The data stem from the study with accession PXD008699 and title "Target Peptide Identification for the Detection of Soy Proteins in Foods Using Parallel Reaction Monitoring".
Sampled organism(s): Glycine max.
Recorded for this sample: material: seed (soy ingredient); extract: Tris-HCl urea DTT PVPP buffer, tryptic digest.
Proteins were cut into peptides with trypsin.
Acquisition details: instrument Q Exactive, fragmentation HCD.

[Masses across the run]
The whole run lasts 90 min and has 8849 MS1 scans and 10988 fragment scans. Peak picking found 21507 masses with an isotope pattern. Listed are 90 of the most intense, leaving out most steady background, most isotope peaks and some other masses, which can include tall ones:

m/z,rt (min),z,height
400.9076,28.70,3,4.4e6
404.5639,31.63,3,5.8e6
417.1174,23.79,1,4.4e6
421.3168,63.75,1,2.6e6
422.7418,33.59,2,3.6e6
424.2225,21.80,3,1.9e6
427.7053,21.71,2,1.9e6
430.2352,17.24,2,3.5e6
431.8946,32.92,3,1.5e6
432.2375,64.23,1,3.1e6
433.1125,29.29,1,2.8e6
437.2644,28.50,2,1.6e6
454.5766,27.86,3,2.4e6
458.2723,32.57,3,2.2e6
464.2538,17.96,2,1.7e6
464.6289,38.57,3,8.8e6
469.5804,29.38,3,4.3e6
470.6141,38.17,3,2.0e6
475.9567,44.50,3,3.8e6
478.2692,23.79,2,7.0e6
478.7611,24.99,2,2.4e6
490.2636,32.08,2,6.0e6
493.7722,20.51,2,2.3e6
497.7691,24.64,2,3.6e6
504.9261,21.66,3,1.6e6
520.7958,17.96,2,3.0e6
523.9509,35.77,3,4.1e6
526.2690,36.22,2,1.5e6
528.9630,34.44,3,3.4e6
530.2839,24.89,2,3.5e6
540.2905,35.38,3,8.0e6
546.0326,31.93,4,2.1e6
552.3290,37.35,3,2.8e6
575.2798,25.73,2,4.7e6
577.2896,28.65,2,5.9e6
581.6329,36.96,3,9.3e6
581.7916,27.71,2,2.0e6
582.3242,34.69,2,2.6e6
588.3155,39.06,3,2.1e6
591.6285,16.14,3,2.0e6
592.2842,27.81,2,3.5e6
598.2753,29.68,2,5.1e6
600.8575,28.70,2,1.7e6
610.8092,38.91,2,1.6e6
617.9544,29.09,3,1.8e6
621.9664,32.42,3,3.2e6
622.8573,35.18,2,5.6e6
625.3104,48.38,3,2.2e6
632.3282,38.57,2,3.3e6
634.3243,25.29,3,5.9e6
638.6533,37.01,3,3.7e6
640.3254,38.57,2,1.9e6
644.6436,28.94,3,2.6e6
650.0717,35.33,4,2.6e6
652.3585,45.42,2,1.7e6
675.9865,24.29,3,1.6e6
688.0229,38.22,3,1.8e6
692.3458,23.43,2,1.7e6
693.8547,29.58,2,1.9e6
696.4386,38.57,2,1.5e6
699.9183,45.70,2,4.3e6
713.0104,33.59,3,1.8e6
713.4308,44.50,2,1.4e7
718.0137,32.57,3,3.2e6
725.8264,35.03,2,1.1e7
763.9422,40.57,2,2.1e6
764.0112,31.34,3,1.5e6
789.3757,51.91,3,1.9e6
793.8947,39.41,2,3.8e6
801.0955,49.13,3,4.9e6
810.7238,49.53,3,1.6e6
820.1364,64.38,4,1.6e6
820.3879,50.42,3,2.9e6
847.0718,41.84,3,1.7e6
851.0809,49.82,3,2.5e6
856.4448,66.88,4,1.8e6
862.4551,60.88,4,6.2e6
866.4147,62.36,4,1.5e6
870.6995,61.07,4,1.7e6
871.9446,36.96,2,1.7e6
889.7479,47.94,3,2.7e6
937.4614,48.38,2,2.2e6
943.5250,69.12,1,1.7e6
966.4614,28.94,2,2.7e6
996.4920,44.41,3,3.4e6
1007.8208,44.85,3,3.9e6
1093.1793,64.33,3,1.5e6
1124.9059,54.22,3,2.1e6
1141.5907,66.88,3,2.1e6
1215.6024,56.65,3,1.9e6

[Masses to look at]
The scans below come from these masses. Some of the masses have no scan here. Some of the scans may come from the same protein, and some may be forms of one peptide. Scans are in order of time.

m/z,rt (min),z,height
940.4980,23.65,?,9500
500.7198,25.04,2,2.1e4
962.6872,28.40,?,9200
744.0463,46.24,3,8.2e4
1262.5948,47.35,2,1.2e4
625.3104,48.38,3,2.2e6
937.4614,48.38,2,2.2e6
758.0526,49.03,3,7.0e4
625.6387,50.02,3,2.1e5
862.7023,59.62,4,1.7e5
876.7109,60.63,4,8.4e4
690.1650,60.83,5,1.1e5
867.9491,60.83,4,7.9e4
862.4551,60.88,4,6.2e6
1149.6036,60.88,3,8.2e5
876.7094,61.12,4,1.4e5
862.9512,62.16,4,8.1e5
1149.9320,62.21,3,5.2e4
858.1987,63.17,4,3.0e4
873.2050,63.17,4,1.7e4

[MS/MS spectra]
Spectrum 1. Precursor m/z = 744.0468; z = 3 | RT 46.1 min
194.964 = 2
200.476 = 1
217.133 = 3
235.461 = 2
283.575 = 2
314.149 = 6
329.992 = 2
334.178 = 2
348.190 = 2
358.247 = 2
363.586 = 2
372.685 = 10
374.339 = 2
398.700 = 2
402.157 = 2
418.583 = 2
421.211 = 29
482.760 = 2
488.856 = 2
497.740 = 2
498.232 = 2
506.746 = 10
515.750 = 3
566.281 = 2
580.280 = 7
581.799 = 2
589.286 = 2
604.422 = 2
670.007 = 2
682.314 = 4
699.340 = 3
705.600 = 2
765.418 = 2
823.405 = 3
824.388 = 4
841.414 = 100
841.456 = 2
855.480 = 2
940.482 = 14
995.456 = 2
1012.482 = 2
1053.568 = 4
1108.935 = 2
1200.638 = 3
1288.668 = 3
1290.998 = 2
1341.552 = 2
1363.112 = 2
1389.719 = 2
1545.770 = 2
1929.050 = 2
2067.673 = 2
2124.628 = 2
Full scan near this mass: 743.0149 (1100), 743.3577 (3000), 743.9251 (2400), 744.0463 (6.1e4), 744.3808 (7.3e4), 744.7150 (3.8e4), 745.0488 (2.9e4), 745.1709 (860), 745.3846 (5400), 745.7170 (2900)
Ranked matches:
1. QVKNNN(deam)PFSFLVPPQESQR [75%]
2. QVKN(deam)NNPFSFLVPPQESQR [5%]
3. QVKNN(deam)NPFSFLVPPQESQR [5%]
Source protein: Glycinin G2 (GY2, P04405)
Identified fragments (first sequence):
| m/z | ion |
|---|---|
| 348.19 | int(SFL) |
| 372.69 | y6++ |
| 398.70 | b7++ |
| 421.21 | y7++ |
| 506.75 | b9-H2O++ |
| 515.75 | b9++ |
| 580.28 | b10-H2O++ |
| 589.29 | b10++ |
| 682.31 | b6-NH3+ |
| 699.34 | b6+ |
| 823.41 | y7-H2O+ |
| 824.39 | y7-NH3+ |
| 841.41 | y7+ |
| 940.48 | y8+ |
| 1012.48 | b9-H2O+ |
| 1053.57 | y9+ |
| 1200.64 | y10+ |
| 1389.72 | b12+ |

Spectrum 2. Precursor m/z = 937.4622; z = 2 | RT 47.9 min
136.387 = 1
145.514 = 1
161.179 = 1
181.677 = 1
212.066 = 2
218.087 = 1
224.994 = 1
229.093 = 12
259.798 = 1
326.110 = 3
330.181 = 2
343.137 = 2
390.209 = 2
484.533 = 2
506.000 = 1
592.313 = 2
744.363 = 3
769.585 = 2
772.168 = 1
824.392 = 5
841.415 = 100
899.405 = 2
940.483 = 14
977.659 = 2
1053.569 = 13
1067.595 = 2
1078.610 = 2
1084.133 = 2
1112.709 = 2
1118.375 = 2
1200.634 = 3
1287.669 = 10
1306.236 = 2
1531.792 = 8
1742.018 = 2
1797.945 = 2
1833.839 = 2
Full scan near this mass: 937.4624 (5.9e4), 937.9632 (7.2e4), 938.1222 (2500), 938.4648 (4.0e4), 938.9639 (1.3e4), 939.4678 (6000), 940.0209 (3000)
Ranked matches:
1. NNNPFSFLVPPQESQR [99%]
Source protein: Glycinin G2 (GY2, P04405)
Identified fragments:
| m/z | ion |
|---|---|
| 212.07 | b2-NH3+ |
| 229.09 | b2+ |
| 326.11 | b3-NH3+ |
| 343.14 | b3+ |
| 390.21 | y3+ |
| 592.31 | y10-NH3++ |
| 744.36 | y6+ |
| 824.39 | y7-NH3+ |
| 841.42 | y7+ |
| 940.48 | y8+ |
| 1053.57 | y9+ |
| 1200.63 | y10+ |
| 1287.67 | y11+ |
| 1531.79 | y13+ |

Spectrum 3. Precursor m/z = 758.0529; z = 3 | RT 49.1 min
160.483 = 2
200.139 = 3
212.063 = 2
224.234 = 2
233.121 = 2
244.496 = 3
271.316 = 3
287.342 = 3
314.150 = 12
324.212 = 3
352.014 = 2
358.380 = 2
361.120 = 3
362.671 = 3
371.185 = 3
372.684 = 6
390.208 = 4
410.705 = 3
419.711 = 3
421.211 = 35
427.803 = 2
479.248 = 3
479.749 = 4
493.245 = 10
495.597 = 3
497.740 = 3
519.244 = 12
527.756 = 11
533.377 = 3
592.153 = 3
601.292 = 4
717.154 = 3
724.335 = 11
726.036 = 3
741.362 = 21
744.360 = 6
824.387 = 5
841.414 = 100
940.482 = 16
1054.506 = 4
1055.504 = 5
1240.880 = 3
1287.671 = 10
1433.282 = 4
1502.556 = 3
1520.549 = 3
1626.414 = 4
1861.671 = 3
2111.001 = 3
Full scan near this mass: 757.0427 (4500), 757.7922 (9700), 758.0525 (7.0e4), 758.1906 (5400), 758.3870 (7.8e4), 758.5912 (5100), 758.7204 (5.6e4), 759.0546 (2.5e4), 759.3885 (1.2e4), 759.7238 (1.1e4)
Ranked matches:
1. (carb)-QVKNNNPFSFLVPPQESQR [40%]
Source protein: Glycinin G2 (GY2, P04405), if the peptide is right
Identified fragments:
| m/z | ion |
|---|---|
| 362.67 | b6-NH3++ |
| 371.19 | b6++ |
| 372.68 | y6++ |
| 390.21 | y3+ |
| 410.71 | b7-H2O++ |
| 419.71 | b7++ |
| 421.21 | y7++ |
| 493.25 | b8++ |
| 527.76 | b9-H2O++ |
| 601.29 | b10-H2O++ |
| 724.34 | b6-NH3+ |
| 741.36 | b6+ |
| 744.36 | y6+ |
| 824.39 | y7-NH3+ |
| 841.41 | y7+ |
| 940.48 | y8+ |
| 1054.51 | b9-H2O+ |
| 1055.50 | b9-H2O+ isotope |
| 1287.67 | y11+ |

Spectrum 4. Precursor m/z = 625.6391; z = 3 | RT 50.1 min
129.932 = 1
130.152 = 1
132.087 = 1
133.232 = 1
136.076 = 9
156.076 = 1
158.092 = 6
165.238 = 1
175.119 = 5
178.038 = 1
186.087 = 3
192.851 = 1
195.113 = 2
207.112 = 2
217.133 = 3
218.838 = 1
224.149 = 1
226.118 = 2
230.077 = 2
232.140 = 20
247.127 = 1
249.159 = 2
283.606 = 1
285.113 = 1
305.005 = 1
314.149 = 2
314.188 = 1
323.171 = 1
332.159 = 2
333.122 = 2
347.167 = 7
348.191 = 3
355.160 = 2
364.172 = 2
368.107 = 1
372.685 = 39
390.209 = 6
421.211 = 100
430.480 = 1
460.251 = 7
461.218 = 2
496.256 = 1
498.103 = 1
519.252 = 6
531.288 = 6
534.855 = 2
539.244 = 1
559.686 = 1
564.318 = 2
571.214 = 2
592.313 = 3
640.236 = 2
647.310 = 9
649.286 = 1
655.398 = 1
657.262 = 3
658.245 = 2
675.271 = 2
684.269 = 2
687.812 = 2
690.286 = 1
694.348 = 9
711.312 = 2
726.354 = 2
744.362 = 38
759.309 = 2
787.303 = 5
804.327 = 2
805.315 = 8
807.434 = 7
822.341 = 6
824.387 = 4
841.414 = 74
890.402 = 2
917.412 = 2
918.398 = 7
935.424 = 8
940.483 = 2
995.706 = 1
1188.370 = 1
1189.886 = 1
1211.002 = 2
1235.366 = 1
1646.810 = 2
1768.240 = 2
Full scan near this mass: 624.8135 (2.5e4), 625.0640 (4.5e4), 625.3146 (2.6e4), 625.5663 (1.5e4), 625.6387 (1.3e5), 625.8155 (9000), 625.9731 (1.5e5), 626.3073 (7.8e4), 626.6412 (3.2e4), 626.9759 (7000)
Against scan 2, the neutral mass is about 0.99 Da heavier. The peaks in common include that scan's y3+, y6+, y7+ and y8+. Shifted by that mass: scan 2's b2+ to 230.08.
Ranked matches:
1. NN(deam)NPFSFLVPPQESQR [75%]
2. N(deam)NNPFSFLVPPQESQR [20%]
Source protein: Glycinin G2 (GY2, P04405)
Identified fragments (first sequence):
| m/z | ion |
|---|---|
| 158.09 | y1-NH3+ |
| 175.12 | y1+ |
| 195.11 | int(PP) |
| 226.12 | int(PQ) |
| 230.08 | b2+ |
| 314.15 | int(PFS-H2O) |
| 323.17 | int(PPQ) |
| 332.16 | int(PFS) |
| 348.19 | int(SFL) |
| 355.16 | int(PQE) |
| 364.17 | y6-NH3++ |
| 372.69 | y6++ |
| 390.21 | y3+ |
| 421.21 | y7++ |
| 519.25 | y4+ |
| 539.24 | int(PPQES) |
| 571.21 | b5-NH3+ |
| 592.31 | y10-NH3++ |
| 647.31 | y5+ |
| 657.26 | b6-H2O+ |
| 658.25 | b6-NH3+ |
| 675.27 | b6+ |
| 726.35 | y6-H2O+ |
| 744.36 | y6+ |
| 804.33 | b7-H2O+ |
| 805.32 | b7-NH3+ |
| 822.34 | b7+ |
| 824.39 | y7-NH3+ |
| 841.41 | y7+ |
| 917.41 | b8-H2O+ |
| 918.40 | b8-NH3+ |
| 935.42 | b8+ |
| 940.48 | y8+ |

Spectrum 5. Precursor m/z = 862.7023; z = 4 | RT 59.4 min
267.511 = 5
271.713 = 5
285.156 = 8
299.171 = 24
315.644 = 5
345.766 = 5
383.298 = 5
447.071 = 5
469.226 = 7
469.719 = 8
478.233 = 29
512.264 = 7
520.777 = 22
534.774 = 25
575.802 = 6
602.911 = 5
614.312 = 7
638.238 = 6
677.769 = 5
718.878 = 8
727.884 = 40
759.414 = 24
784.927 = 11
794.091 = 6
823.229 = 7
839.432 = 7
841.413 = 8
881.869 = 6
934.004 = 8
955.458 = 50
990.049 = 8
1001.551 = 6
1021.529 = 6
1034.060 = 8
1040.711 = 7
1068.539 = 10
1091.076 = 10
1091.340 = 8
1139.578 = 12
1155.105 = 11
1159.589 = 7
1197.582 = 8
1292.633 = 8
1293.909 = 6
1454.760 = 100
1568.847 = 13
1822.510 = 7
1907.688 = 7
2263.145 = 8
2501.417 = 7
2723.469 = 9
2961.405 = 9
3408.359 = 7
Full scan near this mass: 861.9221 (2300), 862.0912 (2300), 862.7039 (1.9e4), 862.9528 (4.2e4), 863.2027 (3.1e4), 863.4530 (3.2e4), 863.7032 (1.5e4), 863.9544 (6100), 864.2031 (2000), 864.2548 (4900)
Ranked matches:
1. TNDRPSIGNLAGANSLLN(deam)ALPEEVIQHTFNLK [80%]
2. TNDRPSIGNLAGAN(deam)SLLNALPEEVIQHTFNLK [5%]
Source protein: Glycinin G2 (GY2, P04405)
Identified fragments (first sequence):
| m/z | ion |
|---|---|
| 285.16 | int(IGN) |
| 299.17 | int(NLA) |
| 469.23 | b9-H2O++ |
| 469.72 | b9-NH3++ |
| 478.23 | b9++ |
| 534.77 | b10++ |
| 718.88 | y12-H2O++ |
| 727.88 | y12++ |
| 759.41 | y6+ |
| 794.09 | y22+++ |
| 839.43 | b17-NH3++ |
| 841.41 | b8+ |
| 934.00 | y16++ |
| 955.46 | b9+ |
| 1034.06 | y18++ |
| 1068.54 | b10+ |
| 1091.08 | y19++ |
| 1139.58 | b11+ |
| 1155.11 | y21++ |
| 1454.76 | y12+ |

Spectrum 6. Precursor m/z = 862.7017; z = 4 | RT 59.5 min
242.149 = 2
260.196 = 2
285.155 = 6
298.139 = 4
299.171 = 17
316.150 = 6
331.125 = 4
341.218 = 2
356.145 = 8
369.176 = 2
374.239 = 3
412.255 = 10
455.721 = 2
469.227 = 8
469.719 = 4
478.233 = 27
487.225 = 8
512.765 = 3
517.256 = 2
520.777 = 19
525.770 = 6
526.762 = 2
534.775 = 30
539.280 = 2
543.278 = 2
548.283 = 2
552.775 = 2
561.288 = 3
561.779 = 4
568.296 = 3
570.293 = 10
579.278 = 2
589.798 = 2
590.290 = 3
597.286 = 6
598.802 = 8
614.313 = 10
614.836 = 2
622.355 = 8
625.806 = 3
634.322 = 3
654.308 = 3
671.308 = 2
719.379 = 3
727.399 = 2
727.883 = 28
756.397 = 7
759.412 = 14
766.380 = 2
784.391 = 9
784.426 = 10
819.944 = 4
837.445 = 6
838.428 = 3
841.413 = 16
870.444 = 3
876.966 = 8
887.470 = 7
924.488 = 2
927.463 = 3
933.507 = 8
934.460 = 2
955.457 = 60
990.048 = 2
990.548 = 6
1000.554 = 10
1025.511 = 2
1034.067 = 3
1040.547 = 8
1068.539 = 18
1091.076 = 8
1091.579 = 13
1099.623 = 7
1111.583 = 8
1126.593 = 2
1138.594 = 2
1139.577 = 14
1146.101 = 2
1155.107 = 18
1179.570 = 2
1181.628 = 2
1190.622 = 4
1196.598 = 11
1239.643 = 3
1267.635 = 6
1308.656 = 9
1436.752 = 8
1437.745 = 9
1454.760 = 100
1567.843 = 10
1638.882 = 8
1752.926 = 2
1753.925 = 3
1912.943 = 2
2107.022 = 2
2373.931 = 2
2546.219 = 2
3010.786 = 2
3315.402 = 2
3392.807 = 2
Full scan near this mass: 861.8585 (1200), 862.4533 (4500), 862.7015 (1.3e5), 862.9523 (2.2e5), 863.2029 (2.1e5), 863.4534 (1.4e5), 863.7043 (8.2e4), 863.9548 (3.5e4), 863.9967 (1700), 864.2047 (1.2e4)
Ranked matches:
1. TNDRPSIGNLAGAN(deam)SLLNALPEEVIQHTFNLK [80%]
Source protein: Glycinin G2 (GY2, P04405), if the peptide is right
Identified fragments:
| m/z | ion |
|---|---|
| 242.15 | int(IQ) |
| 260.20 | y2+ |
| 285.16 | int(IGN) |
| 298.14 | int(N(deam)SL-H2O) |
| 299.17 | int(NLA) |
| 316.15 | int(N(deam)SL) |
| 331.13 | b3+ |
| 341.22 | int(LLN) |
| 356.15 | int(PEE) |
| 374.24 | y3+ |
| 412.26 | int(LLNA) |
| 469.23 | b9-H2O++ |
| 469.72 | b9-NH3++ |
| 478.23 | b9++ |
| 487.23 | b4+ |
| 525.77 | b10-H2O++ |
| 534.78 | b10++ |
| 561.29 | b11-H2O++ |
| 561.78 | b11-NH3++ |
| 568.30 | int(PEEVI) |
| 570.29 | b11++ |
| 589.80 | b12-H2O++ |
| 590.29 | b12-NH3++ |
| 598.80 | b12++ |
| 614.84 | y10++ |
| 622.36 | y5+ |
| 625.81 | b13-NH3++ |
| 634.32 | b13++ |
| 671.31 | b6+ |
| 727.88 | y12++ |
| 756.40 | a7+ |
| 759.41 | y6+ |
| 766.38 | b7-H2O+ |
| 784.39 | b7+ |
| 784.43 | y13++ |
| 819.94 | y14++ |
| 841.41 | b8+ |
| 870.44 | y7-NH3+ |
| 876.97 | y15++ |
| 887.47 | y7+ |
| 927.46 | a9+ |
| 933.51 | y16++ |
| 955.46 | b9+ |
| 990.05 | y17++ |
| 1000.55 | y8+ |
| 1025.51 | b29+++ |
| 1040.55 | a10+ |
| 1068.54 | b10+ |
| 1091.08 | y19++ |
| 1091.58 | y19++ isotope |
| 1099.62 | y9+ |
| 1111.58 | a11+ |
| 1126.59 | y20++ |
| 1139.58 | b11+ |
| 1146.10 | y21-H2O++ |
| 1155.11 | y21++ |
| 1179.57 | b12-NH3+ |
| 1181.63 | y22-H2O++ |
| 1190.62 | y22++ |
| 1196.60 | b12+ |
| 1239.64 | a13+ |
| 1267.64 | b13+ |
| 1436.75 | y12-H2O+ |
| 1437.75 | y12-NH3+ |
| 1454.76 | y12+ |
| 1567.84 | y13+ |
| 1638.88 | y14+ |
| 1752.93 | y15+ |
| 1753.93 | y15+ isotope |

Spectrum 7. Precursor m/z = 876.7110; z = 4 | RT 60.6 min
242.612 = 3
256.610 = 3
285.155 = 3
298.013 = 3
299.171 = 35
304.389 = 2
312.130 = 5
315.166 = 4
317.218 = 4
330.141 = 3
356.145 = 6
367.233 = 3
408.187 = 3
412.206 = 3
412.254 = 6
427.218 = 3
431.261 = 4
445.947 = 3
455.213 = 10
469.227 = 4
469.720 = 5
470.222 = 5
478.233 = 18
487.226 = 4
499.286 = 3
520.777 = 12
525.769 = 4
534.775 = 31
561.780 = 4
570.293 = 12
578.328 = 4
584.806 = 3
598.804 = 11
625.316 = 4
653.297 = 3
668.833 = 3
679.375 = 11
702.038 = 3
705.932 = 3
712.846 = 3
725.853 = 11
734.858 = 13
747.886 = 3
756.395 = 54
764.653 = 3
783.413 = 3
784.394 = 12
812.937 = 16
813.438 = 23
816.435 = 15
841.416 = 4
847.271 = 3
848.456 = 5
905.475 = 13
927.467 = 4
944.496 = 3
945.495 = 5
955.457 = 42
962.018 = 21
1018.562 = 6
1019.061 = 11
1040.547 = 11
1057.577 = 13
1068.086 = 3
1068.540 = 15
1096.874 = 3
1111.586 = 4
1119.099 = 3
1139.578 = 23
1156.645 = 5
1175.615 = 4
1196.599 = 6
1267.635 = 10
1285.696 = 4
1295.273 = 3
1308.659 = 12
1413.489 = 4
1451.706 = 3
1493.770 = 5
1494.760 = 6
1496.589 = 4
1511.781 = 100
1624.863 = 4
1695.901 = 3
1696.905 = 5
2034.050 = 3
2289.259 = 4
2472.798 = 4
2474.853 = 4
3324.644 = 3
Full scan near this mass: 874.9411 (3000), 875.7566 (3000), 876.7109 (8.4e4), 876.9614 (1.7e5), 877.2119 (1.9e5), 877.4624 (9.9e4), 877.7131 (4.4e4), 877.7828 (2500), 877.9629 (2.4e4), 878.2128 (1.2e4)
Ranked matches: unidentified

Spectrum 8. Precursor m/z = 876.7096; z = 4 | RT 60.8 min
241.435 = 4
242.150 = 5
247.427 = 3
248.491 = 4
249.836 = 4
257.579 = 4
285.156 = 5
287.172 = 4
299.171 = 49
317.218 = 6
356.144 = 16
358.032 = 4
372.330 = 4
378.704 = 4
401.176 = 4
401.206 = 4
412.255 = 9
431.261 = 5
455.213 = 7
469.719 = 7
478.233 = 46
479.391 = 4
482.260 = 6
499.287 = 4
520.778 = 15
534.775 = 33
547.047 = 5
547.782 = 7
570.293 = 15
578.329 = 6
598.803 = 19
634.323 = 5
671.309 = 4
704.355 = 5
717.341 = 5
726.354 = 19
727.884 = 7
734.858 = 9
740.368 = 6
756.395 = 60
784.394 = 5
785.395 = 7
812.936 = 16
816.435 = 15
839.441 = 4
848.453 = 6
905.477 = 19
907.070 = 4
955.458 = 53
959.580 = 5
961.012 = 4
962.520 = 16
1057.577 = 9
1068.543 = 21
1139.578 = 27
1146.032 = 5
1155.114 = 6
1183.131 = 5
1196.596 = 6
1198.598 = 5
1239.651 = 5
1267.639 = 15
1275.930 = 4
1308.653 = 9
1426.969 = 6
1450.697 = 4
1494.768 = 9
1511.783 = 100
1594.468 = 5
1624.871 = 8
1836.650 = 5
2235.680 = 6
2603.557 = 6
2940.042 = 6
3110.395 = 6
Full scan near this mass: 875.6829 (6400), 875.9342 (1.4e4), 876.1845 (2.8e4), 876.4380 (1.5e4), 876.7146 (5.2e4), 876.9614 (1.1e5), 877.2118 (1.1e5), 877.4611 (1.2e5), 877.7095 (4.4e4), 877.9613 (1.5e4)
Ranked matches: unassigned

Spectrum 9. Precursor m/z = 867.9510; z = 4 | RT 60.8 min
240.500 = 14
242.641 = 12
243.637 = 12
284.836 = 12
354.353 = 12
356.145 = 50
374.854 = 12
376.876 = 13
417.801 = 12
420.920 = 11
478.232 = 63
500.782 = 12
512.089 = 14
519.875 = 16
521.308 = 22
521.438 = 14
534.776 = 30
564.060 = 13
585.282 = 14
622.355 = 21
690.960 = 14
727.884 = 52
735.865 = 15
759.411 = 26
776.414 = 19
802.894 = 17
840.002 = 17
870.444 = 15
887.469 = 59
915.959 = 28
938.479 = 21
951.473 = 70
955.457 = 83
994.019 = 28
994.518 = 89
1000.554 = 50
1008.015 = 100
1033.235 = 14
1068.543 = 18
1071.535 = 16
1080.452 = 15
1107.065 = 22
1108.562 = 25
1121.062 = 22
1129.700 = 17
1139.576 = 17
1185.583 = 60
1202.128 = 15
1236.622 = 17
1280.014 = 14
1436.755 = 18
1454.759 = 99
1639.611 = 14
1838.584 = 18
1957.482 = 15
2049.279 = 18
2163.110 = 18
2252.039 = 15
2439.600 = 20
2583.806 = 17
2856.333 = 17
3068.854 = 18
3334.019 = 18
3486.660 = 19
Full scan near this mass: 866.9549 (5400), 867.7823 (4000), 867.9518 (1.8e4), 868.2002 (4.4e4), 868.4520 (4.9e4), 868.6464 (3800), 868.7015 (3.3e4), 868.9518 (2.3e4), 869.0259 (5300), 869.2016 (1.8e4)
Ranked matches: no reliable match

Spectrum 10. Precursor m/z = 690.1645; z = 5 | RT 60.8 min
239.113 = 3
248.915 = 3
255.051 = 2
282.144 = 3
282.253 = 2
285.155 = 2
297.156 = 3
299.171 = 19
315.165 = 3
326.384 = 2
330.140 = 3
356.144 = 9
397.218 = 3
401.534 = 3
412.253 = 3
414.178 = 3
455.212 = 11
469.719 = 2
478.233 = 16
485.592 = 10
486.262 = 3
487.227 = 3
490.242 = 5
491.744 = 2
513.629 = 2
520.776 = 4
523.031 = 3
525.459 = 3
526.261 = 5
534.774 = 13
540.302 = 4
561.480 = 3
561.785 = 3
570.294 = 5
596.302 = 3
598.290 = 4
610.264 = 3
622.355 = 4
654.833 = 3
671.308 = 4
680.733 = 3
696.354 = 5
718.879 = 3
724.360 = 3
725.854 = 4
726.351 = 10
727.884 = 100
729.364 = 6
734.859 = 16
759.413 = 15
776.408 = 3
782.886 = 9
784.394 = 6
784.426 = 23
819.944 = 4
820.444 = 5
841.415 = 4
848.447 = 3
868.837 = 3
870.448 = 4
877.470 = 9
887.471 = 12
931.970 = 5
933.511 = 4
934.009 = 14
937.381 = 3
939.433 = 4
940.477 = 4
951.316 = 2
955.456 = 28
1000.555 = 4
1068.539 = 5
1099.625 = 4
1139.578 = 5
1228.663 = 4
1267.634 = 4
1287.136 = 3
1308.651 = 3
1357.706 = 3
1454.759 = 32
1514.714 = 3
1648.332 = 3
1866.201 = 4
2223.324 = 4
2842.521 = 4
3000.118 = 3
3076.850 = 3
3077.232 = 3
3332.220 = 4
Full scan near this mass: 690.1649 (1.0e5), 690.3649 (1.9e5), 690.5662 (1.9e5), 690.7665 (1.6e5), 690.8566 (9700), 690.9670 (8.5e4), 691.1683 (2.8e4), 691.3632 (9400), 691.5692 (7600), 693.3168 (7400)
Ranked matches:
1. TNDRPSIGNLAGANSLLNALPEEVIQHTFNLK [99%]
Source protein: Glycinin G2 (GY2, P04405)
Identified fragments:
| m/z | ion |
|---|---|
| 239.11 | int(HT) |
| 285.16 | int(IGN) |
| 297.16 | int(NSL-H2O) |
| 299.17 | int(NLA) |
| 315.17 | int(NSL) |
| 330.14 | int(GANS) |
| 356.14 | int(PEE) |
| 412.25 | int(LLNA) |
| 455.21 | int(PEEV) |
| 469.72 | b9-NH3++ |
| 478.23 | b9++ |
| 485.59 | y12+++ |
| 487.23 | b4+ |
| 526.26 | b10-NH3++ |
| 534.77 | b10++ |
| 570.29 | b11++ |
| 622.36 | y5+ |
| 671.31 | b6+ |
| 696.35 | int(PEEVIQ) |
| 718.88 | y12-H2O++ |
| 725.85 | b15-H2O++ |
| 726.35 | b15-NH3++ |
| 727.88 | y12++ |
| 734.86 | b15++ |
| 759.41 | y6+ |
| 782.89 | b16-NH3++ |
| 784.39 | b7+ |
| 784.43 | y13++ |
| 819.94 | y14++ |
| 820.44 | y14++ isotope |
| 841.42 | b8+ |
| 870.45 | y7-NH3+ |
| 887.47 | y7+ |
| 931.97 | b19-NH3++ |
| 933.51 | y16++ |
| 940.48 | b19++ |
| 955.46 | b9+ |
| 1000.56 | y8+ |
| 1068.54 | b10+ |
| 1099.63 | y9+ |
| 1139.58 | b11+ |
| 1228.66 | y10+ |
| 1267.63 | b13+ |
| 1357.71 | y11+ |
| 1454.76 | y12+ |

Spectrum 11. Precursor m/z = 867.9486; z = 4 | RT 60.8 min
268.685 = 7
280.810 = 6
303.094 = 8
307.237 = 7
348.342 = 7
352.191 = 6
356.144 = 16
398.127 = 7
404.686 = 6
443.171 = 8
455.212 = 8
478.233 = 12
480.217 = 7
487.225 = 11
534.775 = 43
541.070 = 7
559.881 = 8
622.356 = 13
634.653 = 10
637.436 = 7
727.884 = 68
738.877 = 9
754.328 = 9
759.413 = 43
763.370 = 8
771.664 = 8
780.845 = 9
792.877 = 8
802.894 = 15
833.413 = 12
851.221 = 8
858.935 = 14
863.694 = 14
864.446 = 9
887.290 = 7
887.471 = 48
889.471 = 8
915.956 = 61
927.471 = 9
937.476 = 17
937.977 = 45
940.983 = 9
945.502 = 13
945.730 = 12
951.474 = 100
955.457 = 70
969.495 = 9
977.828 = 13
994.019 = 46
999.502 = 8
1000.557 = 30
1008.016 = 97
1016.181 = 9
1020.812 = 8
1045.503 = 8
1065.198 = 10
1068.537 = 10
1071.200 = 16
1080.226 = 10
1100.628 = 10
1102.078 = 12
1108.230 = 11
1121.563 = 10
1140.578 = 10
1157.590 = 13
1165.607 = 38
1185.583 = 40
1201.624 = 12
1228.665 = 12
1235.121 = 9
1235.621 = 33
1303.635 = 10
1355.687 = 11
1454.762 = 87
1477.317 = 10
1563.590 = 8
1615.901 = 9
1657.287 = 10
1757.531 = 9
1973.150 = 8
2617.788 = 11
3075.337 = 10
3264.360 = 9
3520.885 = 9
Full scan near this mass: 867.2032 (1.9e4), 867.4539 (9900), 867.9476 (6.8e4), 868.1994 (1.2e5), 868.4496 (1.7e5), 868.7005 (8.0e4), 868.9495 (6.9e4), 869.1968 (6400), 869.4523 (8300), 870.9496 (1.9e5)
Ranked matches: unknown

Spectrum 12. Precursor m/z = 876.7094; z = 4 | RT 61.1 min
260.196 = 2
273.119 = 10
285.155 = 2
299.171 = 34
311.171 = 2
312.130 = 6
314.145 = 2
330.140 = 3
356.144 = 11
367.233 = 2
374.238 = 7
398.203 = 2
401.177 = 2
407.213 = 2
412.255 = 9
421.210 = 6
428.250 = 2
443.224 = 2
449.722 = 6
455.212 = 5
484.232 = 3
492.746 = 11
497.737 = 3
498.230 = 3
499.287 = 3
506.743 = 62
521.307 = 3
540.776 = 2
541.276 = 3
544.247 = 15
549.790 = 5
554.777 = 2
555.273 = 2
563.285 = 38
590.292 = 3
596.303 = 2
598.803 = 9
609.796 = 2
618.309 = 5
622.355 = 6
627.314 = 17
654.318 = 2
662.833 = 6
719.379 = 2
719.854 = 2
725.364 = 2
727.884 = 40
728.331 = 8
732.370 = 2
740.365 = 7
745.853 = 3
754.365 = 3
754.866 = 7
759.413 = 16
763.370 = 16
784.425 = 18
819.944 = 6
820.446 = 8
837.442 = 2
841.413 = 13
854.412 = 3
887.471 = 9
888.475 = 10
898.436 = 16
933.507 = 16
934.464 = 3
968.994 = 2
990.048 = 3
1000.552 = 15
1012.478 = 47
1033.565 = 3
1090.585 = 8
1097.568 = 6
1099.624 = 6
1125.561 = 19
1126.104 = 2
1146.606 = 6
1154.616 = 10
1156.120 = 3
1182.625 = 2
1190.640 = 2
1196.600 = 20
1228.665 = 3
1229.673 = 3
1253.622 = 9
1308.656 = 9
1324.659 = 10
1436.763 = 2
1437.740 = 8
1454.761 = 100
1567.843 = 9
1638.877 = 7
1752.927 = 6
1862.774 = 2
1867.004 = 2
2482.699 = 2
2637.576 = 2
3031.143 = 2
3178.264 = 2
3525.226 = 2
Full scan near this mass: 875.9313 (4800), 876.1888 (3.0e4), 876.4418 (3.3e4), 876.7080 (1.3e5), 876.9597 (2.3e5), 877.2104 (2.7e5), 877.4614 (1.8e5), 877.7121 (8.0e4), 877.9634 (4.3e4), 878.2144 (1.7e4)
Relative to scan 10, this peptide measures about 57.02 Da heavier. Shared peaks include scan 10's y8+, y9+, y10+, y12+, y12++, y13++, y14++ and y16++. Moved by the same mass: scan 10's b4+ to 544.25, b6+ to 728.33, b7+ to 841.41, b8+ to 898.44, b9+ to 1012.48.
Ranked matches:
1. (cam)-TNDRPSIGNLAGANSLLNALPEEVIQHTFNLK [65%]
Source protein: Glycinin G2 (GY2, P04405), if the peptide is right
Identified fragments:
| m/z | ion |
|---|---|
| 260.20 | y2+ |
| 273.12 | b2+ |
| 285.16 | int(IGN) |
| 299.17 | int(NLA) |
| 314.15 | int(AGAN) |
| 330.14 | int(GANS) |
| 356.14 | int(PEE) |
| 374.24 | y3+ |
| 412.26 | int(LLNA) |
| 421.21 | b7++ |
| 428.25 | int(NSLL) |
| 449.72 | b8++ |
| 455.21 | int(PEEV) |
| 497.74 | b9-H2O++ |
| 498.23 | b9-NH3++ |
| 506.74 | b9++ |
| 521.31 | y4+ |
| 544.25 | b4+ |
| 554.78 | b10-NH3++ |
| 563.29 | b10++ |
| 590.29 | b11-NH3++ |
| 598.80 | b11++ |
| 618.31 | b12-H2O++ |
| 622.36 | y5+ |
| 627.31 | b12++ |
| 654.32 | b13-NH3++ |
| 662.83 | b13++ |
| 719.85 | b14++ |
| 727.88 | y12++ |
| 728.33 | b6+ |
| 754.37 | b15-H2O++ |
| 759.41 | y6+ |
| 763.37 | b15++ |
| 784.43 | y13++ |
| 819.94 | y14++ |
| 820.45 | y14++ isotope |
| 841.41 | b7+ |
| 887.47 | y7+ |
| 888.48 | y25+++ |
| 898.44 | b8+ |
| 933.51 | y16++ |
| 968.99 | b19++ |
| 990.05 | y17++ |
| 1000.55 | y8+ |
| 1012.48 | b9+ |
| 1033.57 | y18++ |
| 1090.59 | y19++ |
| 1097.57 | a10+ |
| 1099.62 | y9+ |
| 1125.56 | b10+ |
| 1126.10 | y20++ |
| 1154.62 | y21++ |
| 1196.60 | b11+ |
| 1228.67 | y10+ |
| 1229.67 | y10+ isotope |
| 1253.62 | b12+ |
| 1324.66 | b13+ |
| 1436.76 | y12-H2O+ |
| 1437.74 | y12-NH3+ |
| 1454.76 | y12+ |
| 1567.84 | y13+ |
| 1638.88 | y14+ |
| 1752.93 | y15+ |

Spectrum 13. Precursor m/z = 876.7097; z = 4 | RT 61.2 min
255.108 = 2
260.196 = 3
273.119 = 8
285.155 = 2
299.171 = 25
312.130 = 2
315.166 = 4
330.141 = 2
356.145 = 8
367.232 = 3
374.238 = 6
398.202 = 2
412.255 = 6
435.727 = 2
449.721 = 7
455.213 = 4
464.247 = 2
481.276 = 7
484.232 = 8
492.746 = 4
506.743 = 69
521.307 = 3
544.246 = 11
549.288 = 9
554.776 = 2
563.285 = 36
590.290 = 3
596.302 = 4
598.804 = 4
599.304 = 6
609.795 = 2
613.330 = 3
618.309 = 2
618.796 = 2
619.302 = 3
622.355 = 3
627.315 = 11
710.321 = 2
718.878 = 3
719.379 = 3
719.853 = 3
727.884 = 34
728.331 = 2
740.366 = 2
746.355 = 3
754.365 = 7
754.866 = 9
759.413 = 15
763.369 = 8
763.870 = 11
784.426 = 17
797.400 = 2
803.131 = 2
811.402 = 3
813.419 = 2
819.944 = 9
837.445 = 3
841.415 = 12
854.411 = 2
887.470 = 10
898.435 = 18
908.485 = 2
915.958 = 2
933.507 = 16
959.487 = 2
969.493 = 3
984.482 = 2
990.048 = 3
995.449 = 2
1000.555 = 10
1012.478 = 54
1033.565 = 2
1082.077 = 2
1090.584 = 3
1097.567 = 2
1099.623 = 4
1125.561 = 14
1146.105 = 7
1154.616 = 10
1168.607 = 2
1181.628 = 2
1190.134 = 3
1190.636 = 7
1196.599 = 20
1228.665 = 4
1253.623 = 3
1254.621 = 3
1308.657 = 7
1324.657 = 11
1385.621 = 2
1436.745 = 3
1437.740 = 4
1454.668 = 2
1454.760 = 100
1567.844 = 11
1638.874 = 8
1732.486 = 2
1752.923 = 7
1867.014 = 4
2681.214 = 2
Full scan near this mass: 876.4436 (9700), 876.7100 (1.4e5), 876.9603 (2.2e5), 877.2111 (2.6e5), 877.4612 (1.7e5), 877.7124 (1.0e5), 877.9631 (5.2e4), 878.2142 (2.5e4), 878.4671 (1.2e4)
Compared with scan 10, the neutral mass is about 57.02 Da heavier. The peaks in common include that scan's y8+, y9+, y10+, y12+, y12++, y13++, y14++ and y16++. Moved by the same mass: that scan's b4+ to 544.25, b6+ to 728.33, b7+ to 841.42, b8+ to 898.44, b9+ to 1012.48.
Ranked matches:
1. (cam)-TNDRPSIGNLAGANSLLNALPEEVIQHTFNLK [70%]
Source protein: Glycinin G2 (GY2, P04405), if the peptide is right
Identified fragments:
| m/z | ion |
|---|---|
| 255.11 | b2-H2O+ |
| 260.20 | y2+ |
| 273.12 | b2+ |
| 285.16 | int(IGN) |
| 299.17 | int(NLA) |
| 315.17 | int(NSL) |
| 330.14 | int(GANS) |
| 356.15 | int(PEE) |
| 374.24 | y3+ |
| 412.26 | int(LLNA) |
| 435.73 | y7-NH3++ |
| 449.72 | b8++ |
| 455.21 | int(PEEV) |
| 506.74 | b9++ |
| 521.31 | y4+ |
| 544.25 | b4+ |
| 554.78 | b10-NH3++ |
| 563.29 | b10++ |
| 590.29 | b11-NH3++ |
| 598.80 | b11++ |
| 618.31 | b12-H2O++ |
| 618.80 | b12-NH3++ |
| 619.30 | b12-NH3++ isotope |
| 622.36 | y5+ |
| 627.32 | b12++ |
| 710.32 | b6-H2O+ |
| 718.88 | y12-H2O++ |
| 719.38 | y12-H2O++ isotope |
| 719.85 | b14++ |
| 727.88 | y12++ |
| 728.33 | b6+ |
| 754.37 | b15-H2O++ |
| 754.87 | b15-H2O++ isotope |
| 759.41 | y6+ |
| 763.37 | b15++ |
| 763.87 | b15++ isotope |
| 784.43 | y13++ |
| 811.40 | b16-NH3++ |
| 813.42 | a7+ |
| 819.94 | y14++ |
| 841.42 | b7+ |
| 887.47 | y7+ |
| 898.44 | b8+ |
| 933.51 | y16++ |
| 984.48 | a9+ |
| 990.05 | y17++ |
| 995.45 | b9-NH3+ |
| 1000.56 | y8+ |
| 1012.48 | b9+ |
| 1033.57 | y18++ |
| 1082.08 | y19-NH3++ |
| 1090.58 | y19++ |
| 1097.57 | a10+ |
| 1099.62 | y9+ |
| 1125.56 | b10+ |
| 1146.11 | y21-NH3++ |
| 1154.62 | y21++ |
| 1168.61 | p+++ |
| 1181.63 | y22-NH3++ |
| 1190.13 | y22++ |
| 1190.64 | y22++ isotope |
| 1196.60 | b11+ |
| 1228.67 | y10+ |
| 1253.62 | b12+ |
| 1254.62 | b12+ isotope |
| 1324.66 | b13+ |
| 1436.75 | y12-H2O+ |
| 1437.74 | y12-NH3+ |
| 1454.76 | y12+ |
| 1567.84 | y13+ |
| 1638.87 | y14+ |
| 1752.92 | y15+ |

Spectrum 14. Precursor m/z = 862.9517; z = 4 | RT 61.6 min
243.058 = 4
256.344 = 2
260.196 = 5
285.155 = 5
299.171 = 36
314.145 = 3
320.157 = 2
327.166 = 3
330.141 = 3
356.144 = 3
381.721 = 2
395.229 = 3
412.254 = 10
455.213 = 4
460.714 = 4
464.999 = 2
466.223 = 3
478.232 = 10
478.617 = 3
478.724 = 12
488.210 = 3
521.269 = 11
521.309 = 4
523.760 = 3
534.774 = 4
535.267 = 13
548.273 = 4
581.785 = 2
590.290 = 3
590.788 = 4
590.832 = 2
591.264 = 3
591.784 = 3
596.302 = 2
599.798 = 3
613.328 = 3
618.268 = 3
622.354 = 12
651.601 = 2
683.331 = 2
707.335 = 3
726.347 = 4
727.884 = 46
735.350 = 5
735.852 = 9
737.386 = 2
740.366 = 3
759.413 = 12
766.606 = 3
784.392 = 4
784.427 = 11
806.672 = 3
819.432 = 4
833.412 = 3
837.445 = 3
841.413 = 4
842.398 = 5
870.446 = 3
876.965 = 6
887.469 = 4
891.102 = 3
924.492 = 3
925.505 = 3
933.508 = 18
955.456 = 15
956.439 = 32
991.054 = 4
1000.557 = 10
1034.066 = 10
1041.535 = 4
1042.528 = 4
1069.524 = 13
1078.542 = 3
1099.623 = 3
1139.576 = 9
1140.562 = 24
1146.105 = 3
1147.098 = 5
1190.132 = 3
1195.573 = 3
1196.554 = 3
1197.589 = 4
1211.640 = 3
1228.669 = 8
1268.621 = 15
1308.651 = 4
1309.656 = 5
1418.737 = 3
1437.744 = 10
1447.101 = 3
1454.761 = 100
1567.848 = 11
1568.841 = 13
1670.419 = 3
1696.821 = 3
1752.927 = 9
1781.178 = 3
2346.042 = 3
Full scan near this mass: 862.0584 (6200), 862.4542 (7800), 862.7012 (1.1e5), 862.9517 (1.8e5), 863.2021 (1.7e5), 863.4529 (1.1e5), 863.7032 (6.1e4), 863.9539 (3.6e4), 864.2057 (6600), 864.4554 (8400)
Ranked matches:
1. TN(deam)DRPSIGNLAGANSLLNALPEEVIQHTFNLK with an M+1 precursor [90%]
Source protein: Glycinin G2 (GY2, P04405)
Identified fragments:
| m/z | ion |
|---|---|
| 260.20 | y2+ |
| 285.16 | int(IGN) |
| 299.17 | int(NLA) |
| 314.15 | int(AGAN) |
| 330.14 | int(GANS) |
| 356.14 | int(PEE) |
| 412.25 | int(LLNA) |
| 455.21 | int(PEEV) |
| 478.72 | b9++ |
| 488.21 | b4+ |
| 521.31 | y4+ |
| 535.27 | b10++ |
| 590.29 | b12-H2O++ |
| 590.79 | b12-NH3++ |
| 622.35 | y5+ |
| 726.35 | b15-H2O++ |
| 727.88 | y12++ |
| 735.35 | b15++ |
| 735.85 | b15++ isotope |
| 759.41 | y6+ |
| 784.43 | y13++ |
| 842.40 | b8+ |
| 870.45 | y7-NH3+ |
| 876.97 | y15++ |
| 887.47 | y7+ |
| 933.51 | y16++ |
| 956.44 | b9+ |
| 1000.56 | y8+ |
| 1041.54 | a10+ |
| 1069.52 | b10+ |
| 1099.62 | y9+ |
| 1140.56 | b11+ |
| 1146.11 | y21-NH3++ |
| 1190.13 | y22++ |
| 1197.59 | b12+ |
| 1211.64 | y10-NH3+ |
| 1228.67 | y10+ |
| 1268.62 | b13+ |
| 1437.74 | y12-NH3+ |
| 1454.76 | y12+ |
| 1567.85 | y13+ |
| 1568.84 | y13+ isotope |
| 1752.93 | y15+ |

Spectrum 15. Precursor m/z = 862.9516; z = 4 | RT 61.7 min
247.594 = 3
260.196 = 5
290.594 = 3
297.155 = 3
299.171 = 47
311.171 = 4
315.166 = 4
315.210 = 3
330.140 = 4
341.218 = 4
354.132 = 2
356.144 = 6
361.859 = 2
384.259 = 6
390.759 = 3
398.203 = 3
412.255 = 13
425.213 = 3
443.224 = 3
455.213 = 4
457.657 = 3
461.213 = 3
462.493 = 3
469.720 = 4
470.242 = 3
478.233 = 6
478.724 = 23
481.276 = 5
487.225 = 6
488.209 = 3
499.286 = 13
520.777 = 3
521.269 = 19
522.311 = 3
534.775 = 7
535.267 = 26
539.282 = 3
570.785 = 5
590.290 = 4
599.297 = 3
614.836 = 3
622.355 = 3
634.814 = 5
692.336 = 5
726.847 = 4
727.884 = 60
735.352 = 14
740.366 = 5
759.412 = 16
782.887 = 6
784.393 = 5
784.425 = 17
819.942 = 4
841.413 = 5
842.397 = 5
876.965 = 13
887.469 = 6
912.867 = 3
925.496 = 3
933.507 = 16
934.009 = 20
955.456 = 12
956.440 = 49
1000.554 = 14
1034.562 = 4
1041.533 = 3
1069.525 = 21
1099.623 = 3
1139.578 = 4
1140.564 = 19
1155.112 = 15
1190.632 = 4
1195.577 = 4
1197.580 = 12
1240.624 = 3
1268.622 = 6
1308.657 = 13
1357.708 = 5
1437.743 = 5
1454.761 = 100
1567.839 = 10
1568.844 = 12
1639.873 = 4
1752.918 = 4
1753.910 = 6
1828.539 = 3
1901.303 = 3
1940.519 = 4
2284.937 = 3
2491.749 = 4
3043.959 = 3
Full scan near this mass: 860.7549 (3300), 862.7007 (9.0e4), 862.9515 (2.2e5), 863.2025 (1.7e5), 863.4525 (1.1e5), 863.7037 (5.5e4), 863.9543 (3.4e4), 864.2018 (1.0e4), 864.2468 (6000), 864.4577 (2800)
Ranked matches:
1. TNDRPSIGN(deam)LAGANSLLNALPEEVIQHTFNLK with an M+1 precursor [85%]
Source protein: Glycinin G2 (GY2, P04405)
Identified fragments:
| m/z | ion |
|---|---|
| 260.20 | y2+ |
| 297.16 | int(NSL-H2O) |
| 299.17 | int(LNA) |
| 315.17 | int(NSL) |
| 330.14 | int(GANS) |
| 341.22 | int(LLN) |
| 356.14 | int(PEE) |
| 412.26 | int(LLNA) |
| 455.21 | int(PEEV) |
| 469.72 | b9-H2O++ |
| 478.72 | b9++ |
| 487.23 | b4+ |
| 535.27 | b10++ |
| 570.79 | b11++ |
| 590.29 | b12-H2O++ |
| 599.30 | b12++ |
| 614.84 | y10++ |
| 622.36 | y5+ |
| 634.81 | b13++ |
| 727.88 | y12++ |
| 735.35 | b15++ |
| 759.41 | y6+ |
| 782.89 | b16-H2O++ |
| 784.39 | b7+ |
| 784.43 | y13++ |
| 819.94 | y14++ |
| 841.41 | b8+ |
| 876.97 | y15++ |
| 887.47 | y7+ |
| 933.51 | y16++ |
| 934.01 | y16++ isotope |
| 956.44 | b9+ |
| 1000.55 | y8+ |
| 1041.53 | a10+ |
| 1069.53 | b10+ |
| 1099.62 | y9+ |
| 1140.56 | b11+ |
| 1197.58 | b12+ |
| 1240.62 | a13+ |
| 1268.62 | b13+ |
| 1357.71 | y11+ |
| 1437.74 | y12-NH3+ |
| 1454.76 | y12+ |
| 1567.84 | y13+ |
| 1568.84 | y13+ isotope |
| 1752.92 | y15+ |
| 1753.91 | y15+ isotope |

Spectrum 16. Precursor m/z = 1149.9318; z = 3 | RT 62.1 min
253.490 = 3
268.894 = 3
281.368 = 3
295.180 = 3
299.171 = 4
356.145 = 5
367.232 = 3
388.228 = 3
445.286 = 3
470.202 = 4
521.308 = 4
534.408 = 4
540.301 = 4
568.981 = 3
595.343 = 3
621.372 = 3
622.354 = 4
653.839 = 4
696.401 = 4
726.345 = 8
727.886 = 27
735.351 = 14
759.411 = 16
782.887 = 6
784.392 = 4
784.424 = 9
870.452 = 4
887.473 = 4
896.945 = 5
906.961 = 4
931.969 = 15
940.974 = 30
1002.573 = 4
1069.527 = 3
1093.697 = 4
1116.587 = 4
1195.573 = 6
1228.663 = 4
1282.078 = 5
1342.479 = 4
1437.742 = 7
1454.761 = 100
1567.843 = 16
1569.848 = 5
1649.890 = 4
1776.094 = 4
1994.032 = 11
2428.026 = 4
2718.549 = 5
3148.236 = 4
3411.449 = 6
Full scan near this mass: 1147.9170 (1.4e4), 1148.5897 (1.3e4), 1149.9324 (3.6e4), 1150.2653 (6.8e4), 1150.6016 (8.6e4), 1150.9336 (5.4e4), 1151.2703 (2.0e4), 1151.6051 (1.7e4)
Relative to scan 10, the neutral mass is about 0.99 Da heavier. Shared peaks include scan 10's b7+, y5+, y6+, y7+, y10+, y12+, y12++ and y13++. Shifted by that mass, divided by the ion's charge: that scan's b10+ to 1069.53, b15++ to 735.35, b19++ to 940.97.
Ranked matches:
1. TNDRPSIGN(deam)LAGANSLLNALPEEVIQHTFNLK [75%]
Source protein: Glycinin G2 (GY2, P04405), if the peptide is right
Identified fragments:
| m/z | ion |
|---|---|
| 299.17 | int(LNA) |
| 356.15 | int(PEE) |
| 470.20 | b4-NH3+ |
| 521.31 | y4+ |
| 622.35 | y5+ |
| 726.35 | b15-H2O++ |
| 727.89 | y12++ |
| 735.35 | b15++ |
| 759.41 | y6+ |
| 782.89 | b16-H2O++ |
| 784.39 | b7+ |
| 784.42 | y13++ |
| 870.45 | y7-NH3+ |
| 887.47 | y7+ |
| 896.95 | b18-NH3++ |
| 931.97 | b19-H2O++ |
| 940.97 | b19++ |
| 1069.53 | b10+ |
| 1228.66 | y10+ |
| 1437.74 | y12-NH3+ |
| 1454.76 | y12+ |
| 1567.84 | y13+ |
| 1994.03 | b20+ |

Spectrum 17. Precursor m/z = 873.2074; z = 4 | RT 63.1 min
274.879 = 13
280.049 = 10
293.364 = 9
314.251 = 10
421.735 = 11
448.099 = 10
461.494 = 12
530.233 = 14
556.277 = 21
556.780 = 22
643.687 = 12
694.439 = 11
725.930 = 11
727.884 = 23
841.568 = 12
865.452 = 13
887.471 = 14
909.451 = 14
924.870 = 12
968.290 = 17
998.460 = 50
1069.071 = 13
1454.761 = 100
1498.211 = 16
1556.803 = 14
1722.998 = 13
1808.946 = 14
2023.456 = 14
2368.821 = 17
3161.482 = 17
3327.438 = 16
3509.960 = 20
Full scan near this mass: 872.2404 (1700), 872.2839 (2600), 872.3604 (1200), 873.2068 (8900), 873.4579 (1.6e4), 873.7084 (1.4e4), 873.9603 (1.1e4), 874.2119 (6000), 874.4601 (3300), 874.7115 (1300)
Ranked matches:
1. (carb)-TNDRPSIGNLAGANSLLNALPEEVIQHTFNLK [35%]
Source protein: Glycinin G2 (GY2, P04405), if the peptide is right
Identified fragments:
| m/z | ion |
|---|---|
| 530.23 | b4+ |
| 556.28 | b10++ |
| 556.78 | b10++ isotope |
| 727.88 | y12++ |
| 887.47 | y7+ |
| 998.46 | b9+ |
| 1454.76 | y12+ |

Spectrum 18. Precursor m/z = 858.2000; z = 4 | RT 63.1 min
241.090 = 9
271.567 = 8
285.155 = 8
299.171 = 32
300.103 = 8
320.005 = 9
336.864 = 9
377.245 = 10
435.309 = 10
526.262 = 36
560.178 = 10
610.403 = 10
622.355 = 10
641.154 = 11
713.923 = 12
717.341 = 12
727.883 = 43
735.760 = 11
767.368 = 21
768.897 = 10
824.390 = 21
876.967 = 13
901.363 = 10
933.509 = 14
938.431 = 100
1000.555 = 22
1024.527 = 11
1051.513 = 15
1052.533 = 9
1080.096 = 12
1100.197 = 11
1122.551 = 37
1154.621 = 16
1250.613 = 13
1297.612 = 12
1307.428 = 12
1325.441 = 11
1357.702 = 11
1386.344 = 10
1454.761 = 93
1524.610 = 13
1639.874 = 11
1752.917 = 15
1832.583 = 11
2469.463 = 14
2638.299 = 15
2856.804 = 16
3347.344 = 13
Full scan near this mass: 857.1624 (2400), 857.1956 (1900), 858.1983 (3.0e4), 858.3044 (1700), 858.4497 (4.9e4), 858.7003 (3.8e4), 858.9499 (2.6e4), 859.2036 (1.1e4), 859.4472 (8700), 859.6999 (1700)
Ranked matches:
1. TN(-nh3)DRPSIGNLAGANSLLNALPEEVIQHTFNLK [35%]
Source protein: Glycinin G2 (GY2, P04405), if the peptide is right
Identified fragments:
| m/z | ion |
|---|---|
| 285.16 | int(IGN) |
| 299.17 | int(NLA) |
| 526.26 | b10++ |
| 622.36 | y5+ |
| 717.34 | b15-H2O++ |
| 727.88 | y12++ |
| 767.37 | b7+ |
| 824.39 | b8+ |
| 876.97 | y15++ |
| 933.51 | y16++ |
| 938.43 | b9+ |
| 1000.56 | y8+ |
| 1051.51 | b10+ |
| 1122.55 | b11+ |
| 1154.62 | y21++ |
| 1250.61 | b13+ |
| 1357.70 | y11+ |
| 1454.76 | y12+ |
| 1752.92 | y15+ |

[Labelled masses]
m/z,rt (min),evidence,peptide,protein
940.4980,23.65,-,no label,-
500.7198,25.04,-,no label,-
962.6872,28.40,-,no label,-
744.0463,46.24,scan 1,QVKNNN(deam)PFSFLVPPQESQR (site uncertain),GY2
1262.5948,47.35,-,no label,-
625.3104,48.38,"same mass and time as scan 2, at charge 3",NNNPFSFLVPPQESQR,GY2
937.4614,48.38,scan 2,NNNPFSFLVPPQESQR,GY2
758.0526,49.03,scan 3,(carb)-QVKNNNPFSFLVPPQESQR (only a guess),"GY2, if the peptide is right"
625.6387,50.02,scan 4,NN(deam)NPFSFLVPPQESQR (site uncertain),GY2
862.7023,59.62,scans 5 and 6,TNDRPSIGNLAGAN(deam)SLLNALPEEVIQHTFNLK (uncertain),"GY2, if the peptide is right"
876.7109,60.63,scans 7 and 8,no label,-
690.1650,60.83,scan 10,TNDRPSIGNLAGANSLLNALPEEVIQHTFNLK,GY2
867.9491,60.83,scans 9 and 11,no label,-
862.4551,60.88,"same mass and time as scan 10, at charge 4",TNDRPSIGNLAGANSLLNALPEEVIQHTFNLK,GY2
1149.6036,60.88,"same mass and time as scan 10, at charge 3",TNDRPSIGNLAGANSLLNALPEEVIQHTFNLK,GY2
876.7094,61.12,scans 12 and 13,(cam)-TNDRPSIGNLAGANSLLNALPEEVIQHTFNLK (uncertain),"GY2, if the peptide is right"
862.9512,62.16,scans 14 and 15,TN(deam)DRPSIGNLAGANSLLNALPEEVIQHTFNLK with an M+1 precursor,GY2
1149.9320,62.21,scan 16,TNDRPSIGN(deam)LAGANSLLNALPEEVIQHTFNLK (uncertain),"GY2, if the peptide is right"
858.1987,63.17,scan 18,TN(-nh3)DRPSIGNLAGANSLLNALPEEVIQHTFNLK (only a guess),"GY2, if the peptide is right"
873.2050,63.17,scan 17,(carb)-TNDRPSIGNLAGANSLLNALPEEVIQHTFNLK (only a guess),"GY2, if the peptide is right"

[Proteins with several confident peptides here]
- Scans 1, 2, 4, 5, 10, 14 and 15: 3 peptides of Glycinin G2 (GY2, P04405). These scans cover residues 426-457 and 463-481 of its 485 residues. Scans 3, 6, 12, 13, 16, 17 and 18 may belong here too.